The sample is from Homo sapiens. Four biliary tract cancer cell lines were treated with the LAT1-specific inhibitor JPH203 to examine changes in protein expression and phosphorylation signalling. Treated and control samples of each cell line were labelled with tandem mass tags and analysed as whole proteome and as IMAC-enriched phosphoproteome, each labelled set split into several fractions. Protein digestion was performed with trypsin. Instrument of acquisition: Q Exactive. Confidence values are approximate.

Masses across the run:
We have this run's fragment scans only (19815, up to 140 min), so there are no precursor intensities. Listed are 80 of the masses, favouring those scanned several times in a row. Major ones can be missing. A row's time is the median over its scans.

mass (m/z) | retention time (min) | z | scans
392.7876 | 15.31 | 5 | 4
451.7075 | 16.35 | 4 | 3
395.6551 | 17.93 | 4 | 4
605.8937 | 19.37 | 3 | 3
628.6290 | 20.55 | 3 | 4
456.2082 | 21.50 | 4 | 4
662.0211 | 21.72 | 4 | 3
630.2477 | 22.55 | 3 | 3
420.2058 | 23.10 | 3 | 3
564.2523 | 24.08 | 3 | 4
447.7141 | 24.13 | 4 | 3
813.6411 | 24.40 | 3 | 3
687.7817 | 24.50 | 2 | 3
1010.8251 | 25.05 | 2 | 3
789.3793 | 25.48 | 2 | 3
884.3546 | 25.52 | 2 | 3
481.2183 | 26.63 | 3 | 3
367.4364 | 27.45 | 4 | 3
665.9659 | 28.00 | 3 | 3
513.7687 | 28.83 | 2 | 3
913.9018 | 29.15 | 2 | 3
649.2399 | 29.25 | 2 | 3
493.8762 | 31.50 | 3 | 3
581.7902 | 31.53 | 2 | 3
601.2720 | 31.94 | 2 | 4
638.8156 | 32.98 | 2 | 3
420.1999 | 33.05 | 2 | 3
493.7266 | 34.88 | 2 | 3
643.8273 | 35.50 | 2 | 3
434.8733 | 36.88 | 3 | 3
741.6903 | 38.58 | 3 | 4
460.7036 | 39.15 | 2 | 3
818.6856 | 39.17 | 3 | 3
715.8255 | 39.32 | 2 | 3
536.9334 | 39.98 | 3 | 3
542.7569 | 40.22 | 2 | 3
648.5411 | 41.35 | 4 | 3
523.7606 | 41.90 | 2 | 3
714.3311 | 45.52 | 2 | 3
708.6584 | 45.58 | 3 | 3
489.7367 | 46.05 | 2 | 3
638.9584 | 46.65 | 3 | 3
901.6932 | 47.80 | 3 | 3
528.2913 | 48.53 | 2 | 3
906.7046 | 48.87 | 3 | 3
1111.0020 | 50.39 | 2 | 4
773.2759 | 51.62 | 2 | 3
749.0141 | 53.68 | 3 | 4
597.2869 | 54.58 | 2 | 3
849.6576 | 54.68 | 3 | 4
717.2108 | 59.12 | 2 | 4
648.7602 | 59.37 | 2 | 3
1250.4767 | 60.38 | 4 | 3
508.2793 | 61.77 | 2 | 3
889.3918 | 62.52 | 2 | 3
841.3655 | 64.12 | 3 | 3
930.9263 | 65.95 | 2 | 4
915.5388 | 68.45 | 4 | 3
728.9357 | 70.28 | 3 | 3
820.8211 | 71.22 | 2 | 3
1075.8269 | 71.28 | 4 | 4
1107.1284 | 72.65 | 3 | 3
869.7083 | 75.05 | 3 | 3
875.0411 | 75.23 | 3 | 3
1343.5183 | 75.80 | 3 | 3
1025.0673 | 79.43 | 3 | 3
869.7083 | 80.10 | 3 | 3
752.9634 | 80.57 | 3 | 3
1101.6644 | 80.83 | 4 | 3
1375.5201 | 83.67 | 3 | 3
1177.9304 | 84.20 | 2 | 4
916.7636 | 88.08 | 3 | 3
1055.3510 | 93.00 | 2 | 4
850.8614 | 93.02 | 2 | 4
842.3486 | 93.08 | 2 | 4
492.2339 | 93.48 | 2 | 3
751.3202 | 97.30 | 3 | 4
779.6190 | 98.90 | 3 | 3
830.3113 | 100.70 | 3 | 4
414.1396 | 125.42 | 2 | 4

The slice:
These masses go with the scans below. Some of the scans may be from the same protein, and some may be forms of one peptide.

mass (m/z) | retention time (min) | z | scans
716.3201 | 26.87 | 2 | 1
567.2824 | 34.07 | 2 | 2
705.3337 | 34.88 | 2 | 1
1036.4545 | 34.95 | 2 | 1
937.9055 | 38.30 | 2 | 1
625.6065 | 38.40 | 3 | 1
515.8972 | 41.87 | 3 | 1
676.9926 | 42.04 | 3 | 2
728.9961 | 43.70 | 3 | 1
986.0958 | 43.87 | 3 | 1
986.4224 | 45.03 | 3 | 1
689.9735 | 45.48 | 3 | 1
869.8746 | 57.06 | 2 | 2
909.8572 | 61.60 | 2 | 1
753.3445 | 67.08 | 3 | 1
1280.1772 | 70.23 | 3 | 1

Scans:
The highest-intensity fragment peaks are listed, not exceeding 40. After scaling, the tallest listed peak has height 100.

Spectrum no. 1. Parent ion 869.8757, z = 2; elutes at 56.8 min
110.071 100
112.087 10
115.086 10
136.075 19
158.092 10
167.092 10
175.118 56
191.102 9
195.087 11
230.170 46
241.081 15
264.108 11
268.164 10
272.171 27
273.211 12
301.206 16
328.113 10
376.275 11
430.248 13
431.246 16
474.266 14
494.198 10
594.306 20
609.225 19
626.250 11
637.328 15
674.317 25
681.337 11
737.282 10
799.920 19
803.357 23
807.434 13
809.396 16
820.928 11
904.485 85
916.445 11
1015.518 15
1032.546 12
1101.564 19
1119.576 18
Assignment: (ac)-S(ph)ESGHSQPGLYGIER, 65%; or (ac)-SES(ph)GHSQPGLYGIER, 25%; or (ac)-SESGHS(ph)QPGLYGIER, 5%
The site of the modification is ambiguous.
From: Nonsense-mediated mRNA decay factor SMG9 (SMG9, Q9H0W8)
Peak annotations (top candidate): imm. H = 110.071, imm. R-17 = 112.087, imm. Y = 136.075, y1-17 = 158.092, internal GH-28 = 167.092, y1 = 175.118, internal GH = 195.087, b2-98 = 241.081, internal PGL = 268.164, b3-98 = 328.113, y4 = 474.266, b6-98 = 609.225, y5 = 637.328, b7-98 = 737.282, y7 = 807.434, y8 = 904.485, y9-17 = 1015.518, y9 = 1032.546, y10-18 = 1101.564, y10 = 1119.576

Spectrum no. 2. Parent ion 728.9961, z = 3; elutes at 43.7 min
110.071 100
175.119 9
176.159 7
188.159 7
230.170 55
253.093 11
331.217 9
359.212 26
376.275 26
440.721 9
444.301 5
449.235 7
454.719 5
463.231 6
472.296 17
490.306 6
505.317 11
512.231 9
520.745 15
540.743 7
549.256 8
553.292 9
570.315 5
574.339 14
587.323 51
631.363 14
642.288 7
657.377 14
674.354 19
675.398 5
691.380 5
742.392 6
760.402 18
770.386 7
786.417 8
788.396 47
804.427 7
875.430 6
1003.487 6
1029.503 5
Assignment: (tmt)-ELN(deam)S(ph)NHDGADETSEK(tmt), 35%; or (tmt)-ELNSNHDGADETS(ph)EK(tmt) at M+1, 5%
From: Isoform 2 of Protein SET (SET, Q01105-2), if the peptide is right
Peak annotations (top candidate): imm. H = 110.071, whole tag = 230.170, internal HD = 253.093, a1 = 331.217, b1 = 359.212, y1 = 376.275, a2 = 444.301, b2 = 472.296, y2 = 505.317, y3-18 = 574.339, b3 = 587.323, b5-98 = 770.386, y5-18 = 804.427

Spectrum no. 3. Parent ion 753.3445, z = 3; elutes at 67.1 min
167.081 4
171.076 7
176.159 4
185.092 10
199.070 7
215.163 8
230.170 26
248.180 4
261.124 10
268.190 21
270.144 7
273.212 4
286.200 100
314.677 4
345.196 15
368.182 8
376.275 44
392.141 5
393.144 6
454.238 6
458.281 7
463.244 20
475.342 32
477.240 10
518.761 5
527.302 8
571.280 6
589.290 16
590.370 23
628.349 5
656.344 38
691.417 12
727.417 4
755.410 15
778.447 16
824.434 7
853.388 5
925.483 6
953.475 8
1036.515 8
Assignment: (tmt)-DLS(ph)EVSET(ph)TESTDVK(tmt), 40%; or (tmt)-DLS(ph)EVS(ph)ETTESTDVK(tmt), 30%; or (tmt)-DLS(ph)EVSETT(ph)ESTDVK(tmt), 30%
The site of the modification is ambiguous.
From: N-alpha-acetyltransferase 10 (NAA10, P41227)
Peak annotations (top candidate): whole tag = 230.170, b1 = 345.196, y1 = 376.275, b2 = 458.281, y2 = 475.342, b3-98 = 527.302, y3 = 590.370, b4-98 = 656.344, y4 = 691.417, b5-98 = 755.410, y5 = 778.447, b5 = 853.388

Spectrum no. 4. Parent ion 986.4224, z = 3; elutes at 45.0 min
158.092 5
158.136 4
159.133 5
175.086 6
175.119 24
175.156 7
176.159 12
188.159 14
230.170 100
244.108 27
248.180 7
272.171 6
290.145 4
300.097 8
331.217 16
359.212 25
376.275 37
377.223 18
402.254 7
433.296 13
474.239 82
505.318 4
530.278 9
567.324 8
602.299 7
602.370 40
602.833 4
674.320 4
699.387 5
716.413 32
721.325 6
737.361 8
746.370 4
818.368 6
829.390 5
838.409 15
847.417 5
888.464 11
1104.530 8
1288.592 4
Assignment: (tmt)-EN(deam)QS(ph)EGK(tmt)GS(ph)DSDSEGDNPEK(tmt), 90%
From: Vacuolar protein sorting-associated protein 4A (VPS4A, Q9UN37)
Peak annotations: whole tag = 230.170, a1 = 331.217, b1 = 359.212, y1 = 376.275, b2 = 474.239, y2 = 505.318, b3 = 602.299, y3 = 602.370, y4-17 = 699.387, y4 = 716.413, y6 = 888.464, y8 = 1104.530, y10-18 = 1288.592

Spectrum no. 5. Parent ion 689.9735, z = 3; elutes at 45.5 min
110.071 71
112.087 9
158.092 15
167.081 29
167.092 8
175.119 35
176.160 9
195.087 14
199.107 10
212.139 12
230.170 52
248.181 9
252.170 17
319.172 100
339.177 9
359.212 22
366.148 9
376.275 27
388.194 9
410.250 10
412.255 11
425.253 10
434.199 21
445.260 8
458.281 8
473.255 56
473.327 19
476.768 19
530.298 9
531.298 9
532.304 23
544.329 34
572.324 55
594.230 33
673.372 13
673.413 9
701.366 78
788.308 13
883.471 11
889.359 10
Assignment: (tmt)-ENVELSPT(ph)TGHC(cam)N(deam)SGR, 55%
From: Neurofibromin (NF1, P21359), if the peptide is right
Peak annotations: imm. H = 110.071, imm. R-17 = 112.087, y1-17 = 158.092, internal GH-28 = 167.092, y1 = 175.119, internal GH = 195.087, whole tag = 230.170, y3 = 319.172, b1 = 359.212, y6^2+ = 366.148, y4 = 434.199, a2 = 445.260, b2 = 473.255, a3 = 544.329, b3 = 572.324, y5 = 594.230, a4 = 673.372, b4 = 701.366, y7 = 788.308, b6-18 = 883.471, y8 = 889.359

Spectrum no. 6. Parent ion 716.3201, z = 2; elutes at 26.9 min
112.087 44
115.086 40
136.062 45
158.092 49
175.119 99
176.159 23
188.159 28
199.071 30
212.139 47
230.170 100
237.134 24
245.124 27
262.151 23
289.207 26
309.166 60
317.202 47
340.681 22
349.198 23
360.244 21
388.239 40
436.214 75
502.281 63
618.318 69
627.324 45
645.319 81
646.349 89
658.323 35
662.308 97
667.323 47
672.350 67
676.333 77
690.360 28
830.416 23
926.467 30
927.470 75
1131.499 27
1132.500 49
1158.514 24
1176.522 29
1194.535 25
Assignment: (tmt)-SANTS(ph)PESSSR, 85%; or (tmt)-SANT(ph)SPESSSR, 10%
The site of the modification is ambiguous.
From: B-cell lymphoma 3 protein (BCL3, P20749)
Peak annotations (top candidate): imm. R-17 = 112.087, y1-17 = 158.092, y1 = 175.119, whole tag = 230.170, y2-17 = 245.124, y2 = 262.151, a1 = 289.207, b1 = 317.202, a2 = 360.244, b2 = 388.239, y4 = 436.214, b3 = 502.281, y6 = 662.308, p-98^2+ = 667.323, b5-98 = 672.350

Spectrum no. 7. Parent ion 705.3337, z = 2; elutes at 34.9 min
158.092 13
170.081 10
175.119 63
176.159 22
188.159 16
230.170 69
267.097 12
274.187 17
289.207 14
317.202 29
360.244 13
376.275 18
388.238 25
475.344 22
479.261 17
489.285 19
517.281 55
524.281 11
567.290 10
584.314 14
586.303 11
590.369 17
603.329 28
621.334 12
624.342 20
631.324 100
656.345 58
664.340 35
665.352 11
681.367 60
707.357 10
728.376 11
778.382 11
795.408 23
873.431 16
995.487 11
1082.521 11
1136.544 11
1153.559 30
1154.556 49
Assignment: (tmt)-SAENPPSGS(ph)VR, 70%; or (tmt)-SAENPPS(ph)GSVR, 30%
The site of the modification is ambiguous.
From: Mortality factor 4-like protein 2 (MORF4L2, Q15014)
Peak annotations (top candidate): y1-17 = 158.092, y1 = 175.119, whole tag = 230.170, y2 = 274.187, a1 = 289.207, b1 = 317.202, a2 = 360.244, b2 = 388.238, a3 = 489.285, b3 = 517.281, y6-98 = 584.314, a4 = 603.329, b4 = 631.324, p-98^2+ = 656.345, y7-98 = 681.367, b5 = 728.376, y8-98 = 795.408, y10-98 = 995.487

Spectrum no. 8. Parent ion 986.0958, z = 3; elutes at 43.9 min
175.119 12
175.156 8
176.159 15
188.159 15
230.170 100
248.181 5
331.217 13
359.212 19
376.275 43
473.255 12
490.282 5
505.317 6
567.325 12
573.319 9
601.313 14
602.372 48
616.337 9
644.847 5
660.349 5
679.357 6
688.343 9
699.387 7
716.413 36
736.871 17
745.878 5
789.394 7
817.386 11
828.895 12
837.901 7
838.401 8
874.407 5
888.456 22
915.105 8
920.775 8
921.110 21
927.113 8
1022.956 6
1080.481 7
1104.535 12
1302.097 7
Compared with scan 4, this peptide measures about 0.98 Da lighter. Shared peaks include scan 4's b1, y1, y2, y3, y4, y6 and y8. Shifted by that mass: that scan's b2 to 473.255, b3 to 601.313.
Assignment: (tmt)-ENQSEGK(tmt)GS(ph)DS(ph)DSEGDNPEK(tmt), 55%; or (tmt)-ENQSEGK(tmt)GS(ph)DSDS(ph)EGDNPEK(tmt), 40%
The site of the modification is ambiguous.
From: Vacuolar protein sorting-associated protein 4A (VPS4A, Q9UN37)
Peak annotations (top candidate): whole tag = 230.170, a1 = 331.217, b1 = 359.212, y1 = 376.275, b2 = 473.255, y2 = 505.317, a3 = 573.319, b3 = 601.313, y3 = 602.372, b7^2+ = 616.337, b8^2+ = 644.847, a4 = 660.349, b9-98^2+ = 679.357, b4 = 688.343, y4-17 = 699.387, y4 = 716.413, b10-98^2+ = 736.871, a5 = 789.394, b5 = 817.386, b6 = 874.407, y6 = 888.456, y8 = 1104.535

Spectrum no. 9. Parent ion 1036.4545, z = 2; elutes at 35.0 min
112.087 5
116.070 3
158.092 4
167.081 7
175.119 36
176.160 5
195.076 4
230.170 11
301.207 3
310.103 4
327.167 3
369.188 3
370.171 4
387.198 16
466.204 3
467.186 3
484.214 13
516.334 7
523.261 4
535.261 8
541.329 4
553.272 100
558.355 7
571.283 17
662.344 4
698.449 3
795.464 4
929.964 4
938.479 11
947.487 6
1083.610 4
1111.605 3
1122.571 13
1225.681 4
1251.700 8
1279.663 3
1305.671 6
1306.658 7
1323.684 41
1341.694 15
Assignment: (tmt)-ATRPAS(ph)TSQPDPS(ph)PDR, 55%; or (tmt)-ATRPASTS(ph)QPDPS(ph)PDR, 25%; or (tmt)-ATRPAST(ph)SQPDPS(ph)PDR, 20%
The site of the modification is ambiguous.
From: B-cell lymphoma 3 protein (BCL3, P20749)
Peak annotations (top candidate): imm. R-17 = 112.087, y1-17 = 158.092, y1 = 175.119, whole tag = 230.170, b1 = 301.207, y3-18 = 369.188, y3-17 = 370.171, y3 = 387.198, b3-17 = 541.329, y5-98 = 553.272, b3 = 558.355, b11-98^2+ = 662.344, b6-98 = 795.464, b9-98 = 1111.605, b11-98 = 1323.684

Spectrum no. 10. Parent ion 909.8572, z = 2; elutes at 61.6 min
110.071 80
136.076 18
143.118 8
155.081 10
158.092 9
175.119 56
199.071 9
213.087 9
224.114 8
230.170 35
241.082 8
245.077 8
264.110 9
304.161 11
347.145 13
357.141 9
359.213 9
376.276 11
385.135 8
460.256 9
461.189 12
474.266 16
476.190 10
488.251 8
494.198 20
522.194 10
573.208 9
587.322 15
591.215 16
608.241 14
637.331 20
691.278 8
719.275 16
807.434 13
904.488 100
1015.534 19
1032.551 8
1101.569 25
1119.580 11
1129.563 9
Assignment: (ac)-S(ph)ESGHS(ph)QPGLYGIER, 55%; or (ac)-SES(ph)GHS(ph)QPGLYGIER, 40%
The site of the modification is ambiguous.
From: Nonsense-mediated mRNA decay factor SMG9 (SMG9, Q9H0W8)
Peak annotations (top candidate): imm. H = 110.071, imm. Y = 136.076, internal PG = 155.081, y1-17 = 158.092, y1 = 175.119, b2-98 = 241.082, y2 = 304.161, b4-98 = 385.135, y4 = 474.266, internal PGLYG = 488.251, b5-98 = 522.194, y5 = 637.331, y7 = 807.434, y8 = 904.488, y9 = 1032.551, y10-98 = 1101.569

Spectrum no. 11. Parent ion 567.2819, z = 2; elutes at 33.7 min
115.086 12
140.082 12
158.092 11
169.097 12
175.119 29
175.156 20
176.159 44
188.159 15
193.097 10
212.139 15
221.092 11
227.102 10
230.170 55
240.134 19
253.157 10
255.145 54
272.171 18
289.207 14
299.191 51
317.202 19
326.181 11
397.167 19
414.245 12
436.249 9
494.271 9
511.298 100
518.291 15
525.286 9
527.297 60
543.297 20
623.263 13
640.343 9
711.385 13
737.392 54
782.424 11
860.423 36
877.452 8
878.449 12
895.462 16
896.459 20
Assignment: (tmt)-S(ph)PEPAAPR, 99%
From: B-cell lymphoma 3 protein (BCL3, P20749)
Peak annotations: y1-17 = 158.092, internal PA = 169.097, y1 = 175.119, internal PE = 227.102, whole tag = 230.170, internal PAA = 240.134, y2-17 = 255.145, y2 = 272.171, y3-17 = 326.181, b1 = 397.167, y4 = 414.245, y5-17 = 494.271, y5 = 511.298, p-98^2+ = 518.291, b3-98 = 525.286, b3 = 623.263, y6 = 640.343, y7 = 737.392

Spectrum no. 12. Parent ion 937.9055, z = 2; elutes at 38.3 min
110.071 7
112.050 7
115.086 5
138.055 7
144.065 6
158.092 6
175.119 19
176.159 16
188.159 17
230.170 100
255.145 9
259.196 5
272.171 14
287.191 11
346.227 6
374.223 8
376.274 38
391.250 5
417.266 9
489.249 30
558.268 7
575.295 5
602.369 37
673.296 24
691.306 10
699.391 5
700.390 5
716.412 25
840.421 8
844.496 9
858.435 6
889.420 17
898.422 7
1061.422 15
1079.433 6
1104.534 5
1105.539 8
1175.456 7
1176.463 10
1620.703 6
Relative to scan 4, the neutral mass is about 1082.45 Da lighter. Recurring here: that scan's y1, y3, y4 and y8.
Assignment: (tmt)-GSDS(ph)DSEGDNPEK(tmt), 85%; or (tmt)-GSDSDS(ph)EGDNPEK(tmt), 10%
The site of the modification is ambiguous.
From: Vacuolar protein sorting-associated protein 4A (VPS4A, Q9UN37)
Peak annotations (top candidate): whole tag = 230.170, a1 = 259.196, b1 = 287.191, a2 = 346.227, b2 = 374.223, y1 = 376.274, b3 = 489.249, b4-98 = 558.268, y3 = 602.369, b5-98 = 673.296, y4-17 = 699.391, y4 = 716.412, b9-98 = 1061.422, y8 = 1104.534, b10-98 = 1175.456, b10-98 isotope = 1176.463

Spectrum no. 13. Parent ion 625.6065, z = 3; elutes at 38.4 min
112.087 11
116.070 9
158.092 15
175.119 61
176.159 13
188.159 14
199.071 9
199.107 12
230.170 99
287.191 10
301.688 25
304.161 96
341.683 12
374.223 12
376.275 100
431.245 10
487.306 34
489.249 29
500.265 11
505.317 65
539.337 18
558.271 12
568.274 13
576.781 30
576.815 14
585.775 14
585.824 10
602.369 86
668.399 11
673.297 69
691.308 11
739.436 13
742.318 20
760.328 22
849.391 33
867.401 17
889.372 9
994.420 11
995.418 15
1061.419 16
Same neutral mass as scan 12, at another charge and at about the same time. A modification may sit on another residue here, which would move the fragments between the two sites. Recurring here: that scan's b1, b2, b3, y1 and y3.
Assignment: (tmt)-GSDSDS(ph)EGDNPEK(tmt), 75%; or (tmt)-GSDS(ph)DSEGDNPEK(tmt), 25%
The site of the modification is ambiguous.
From: Vacuolar protein sorting-associated protein 4A (VPS4A, Q9UN37)
Peak annotations (top candidate): whole tag = 230.170, b1 = 287.191, y3^2+ = 301.688, b2 = 374.223, y1 = 376.275, y2-18 = 487.306, b3 = 489.249, y2 = 505.317, b4-18 = 558.271, y3 = 602.369, b5-18 = 673.297, b5 = 691.308, b6-98 = 760.328, b7-98 = 889.372, b9-98 = 1061.419

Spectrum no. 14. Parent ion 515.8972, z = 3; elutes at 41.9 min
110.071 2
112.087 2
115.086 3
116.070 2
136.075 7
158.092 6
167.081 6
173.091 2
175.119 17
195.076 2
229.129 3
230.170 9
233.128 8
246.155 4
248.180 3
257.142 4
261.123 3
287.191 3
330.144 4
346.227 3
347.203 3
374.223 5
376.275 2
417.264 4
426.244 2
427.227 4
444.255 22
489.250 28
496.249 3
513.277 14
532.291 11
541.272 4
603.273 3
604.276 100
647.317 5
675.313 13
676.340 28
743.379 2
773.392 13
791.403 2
Assignment: (tmt)-GSDDAPYS(ph)PTAR, 99%
From: Lysine-specific demethylase PHF2 (PHF2, O75151)
Peak annotations: imm. R-17 = 112.087, imm. Y = 136.075, y1-17 = 158.092, internal TA = 173.091, y1 = 175.119, y2-17 = 229.129, whole tag = 230.170, internal PY-28 = 233.128, y2 = 246.155, y5-98^2+ = 257.142, internal PY = 261.123, b1 = 287.191, a2 = 346.227, y3 = 347.203, b2 = 374.223, y4-18 = 426.244, y4-17 = 427.227, y4 = 444.255, b3 = 489.250, y5-98 = 513.277, b4 = 604.276, a5 = 647.317, b5 = 675.313, y6-98 = 676.340, y7-98 = 773.392

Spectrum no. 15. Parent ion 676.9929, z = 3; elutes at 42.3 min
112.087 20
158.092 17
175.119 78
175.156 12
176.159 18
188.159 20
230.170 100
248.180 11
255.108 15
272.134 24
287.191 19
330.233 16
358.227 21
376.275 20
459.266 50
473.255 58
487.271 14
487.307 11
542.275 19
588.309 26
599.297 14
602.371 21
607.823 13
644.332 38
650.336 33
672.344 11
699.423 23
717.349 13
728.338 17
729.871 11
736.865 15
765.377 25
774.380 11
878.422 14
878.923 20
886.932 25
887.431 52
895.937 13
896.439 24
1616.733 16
Assignment: (tmt)-GADS(ph)GEEK(tmt)EEGINR, 99%
From: Protein PBDC1 (PBDC1, Q9BVG4)
Peak annotations: imm. R-17 = 112.087, y1-17 = 158.092, y1 = 175.119, whole tag = 230.170, y2-17 = 272.134, b1 = 287.191, a2 = 330.233, b2 = 358.227, y4 = 459.266, b3 = 473.255, internal EK(tmt) = 487.307, b4-98 = 542.275, y5 = 588.309, b5-98 = 599.297, b8-98^2+ = 607.823, p-98^3+ = 644.332, b9-98^2+ = 672.344, y6 = 717.349, b6-98 = 728.338, y11-98^2+ = 729.871, b10-98^2+ = 736.865, b11-98^2+ = 765.377

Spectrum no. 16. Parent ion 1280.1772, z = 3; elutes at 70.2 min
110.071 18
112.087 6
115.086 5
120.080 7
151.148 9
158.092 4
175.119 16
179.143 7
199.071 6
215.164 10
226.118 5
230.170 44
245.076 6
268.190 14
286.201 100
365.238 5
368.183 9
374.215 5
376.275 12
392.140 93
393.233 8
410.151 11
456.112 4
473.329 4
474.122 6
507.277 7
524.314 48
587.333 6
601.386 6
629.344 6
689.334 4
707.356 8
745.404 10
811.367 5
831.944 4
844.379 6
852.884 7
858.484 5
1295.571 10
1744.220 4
Assignment: (tmt)-YNAES(ph)TERESQDT(ph)VAENDDGGFSEEWEAQR, 30%; or (tmt)-YNAEST(ph)ERESQDT(ph)VAENDDGGFSEEWEAQR, 15%; or (tmt)-YNAESTERES(ph)QDT(ph)VAENDDGGFSEEWEAQR, 15%; or (tmt)-YNAES(ph)TERESQDTVAENDDGGFS(ph)EEWEAQR, 10%
The site of the modification is ambiguous.
From: Presenilin-1 (PSEN1, P49768), if the peptide is right
Peak annotations (top candidate): imm. R-17 = 112.087, imm. F = 120.080, y1-17 = 158.092, y1 = 175.119, whole tag = 230.170, a1 = 365.238, y3 = 374.215, b1 = 393.233, b2 = 507.277, y5 = 689.334, b4 = 707.356, b12-98^2+ = 811.367, y11 = 1295.571

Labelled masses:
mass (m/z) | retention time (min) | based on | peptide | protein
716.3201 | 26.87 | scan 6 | (tmt)-SANTS(ph)PESSSR (site uncertain) | BCL3
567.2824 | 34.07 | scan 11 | (tmt)-S(ph)PEPAAPR | BCL3
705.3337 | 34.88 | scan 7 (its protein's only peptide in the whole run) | (tmt)-SAENPPSGS(ph)VR (site uncertain) | MORF4L2 (rests on one peptide)
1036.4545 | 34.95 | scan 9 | (tmt)-ATRPAS(ph)TSQPDPS(ph)PDR (site uncertain) | BCL3
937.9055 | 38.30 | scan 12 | (tmt)-GSDS(ph)DSEGDNPEK(tmt) (site uncertain) | VPS4A
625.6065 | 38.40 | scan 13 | (tmt)-GSDSDS(ph)EGDNPEK(tmt) (site uncertain) | VPS4A
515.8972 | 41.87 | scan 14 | (tmt)-GSDDAPYS(ph)PTAR | PHF2
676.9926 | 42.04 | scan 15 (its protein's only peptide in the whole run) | (tmt)-GADS(ph)GEEK(tmt)EEGINR | PBDC1 (rests on one peptide)
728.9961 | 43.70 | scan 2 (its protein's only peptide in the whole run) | (tmt)-ELN(deam)S(ph)NHDGADETSEK(tmt) (only a guess) | SET, if the peptide is right (rests on one peptide)
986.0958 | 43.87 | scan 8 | (tmt)-ENQSEGK(tmt)GS(ph)DS(ph)DSEGDNPEK(tmt) (site uncertain) | VPS4A
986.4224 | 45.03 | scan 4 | (tmt)-EN(deam)QS(ph)EGK(tmt)GS(ph)DSDSEGDNPEK(tmt) | VPS4A
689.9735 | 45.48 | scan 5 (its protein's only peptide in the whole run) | (tmt)-ENVELSPT(ph)TGHC(cam)N(deam)SGR (uncertain) | NF1, if the peptide is right (rests on one peptide)
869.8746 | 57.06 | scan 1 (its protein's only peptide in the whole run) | (ac)-S(ph)ESGHSQPGLYGIER (site uncertain) | SMG9 (rests on one peptide)
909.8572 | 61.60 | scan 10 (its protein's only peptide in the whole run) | (ac)-S(ph)ESGHS(ph)QPGLYGIER (site uncertain) | SMG9 (rests on one peptide)
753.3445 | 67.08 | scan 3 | (tmt)-DLS(ph)EVSET(ph)TESTDVK(tmt) (site uncertain) | NAA10
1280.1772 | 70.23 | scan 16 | (tmt)-YNAES(ph)TERESQDT(ph)VAENDDGGFSEEWEAQR (only a guess) | PSEN1, if the peptide is right

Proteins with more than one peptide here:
- Scans 4, 8, 12 and 13: 2 peptides of Vacuolar protein sorting-associated protein 4A (VPS4A, Q9UN37). These scans cover residues 87-106 of its 437 residues.
- Scans 6, 9 and 11: 3 peptides of B-cell lymphoma 3 protein (BCL3, P20749). These scans cover residues 41-48 and 362-388 of its 454 residues.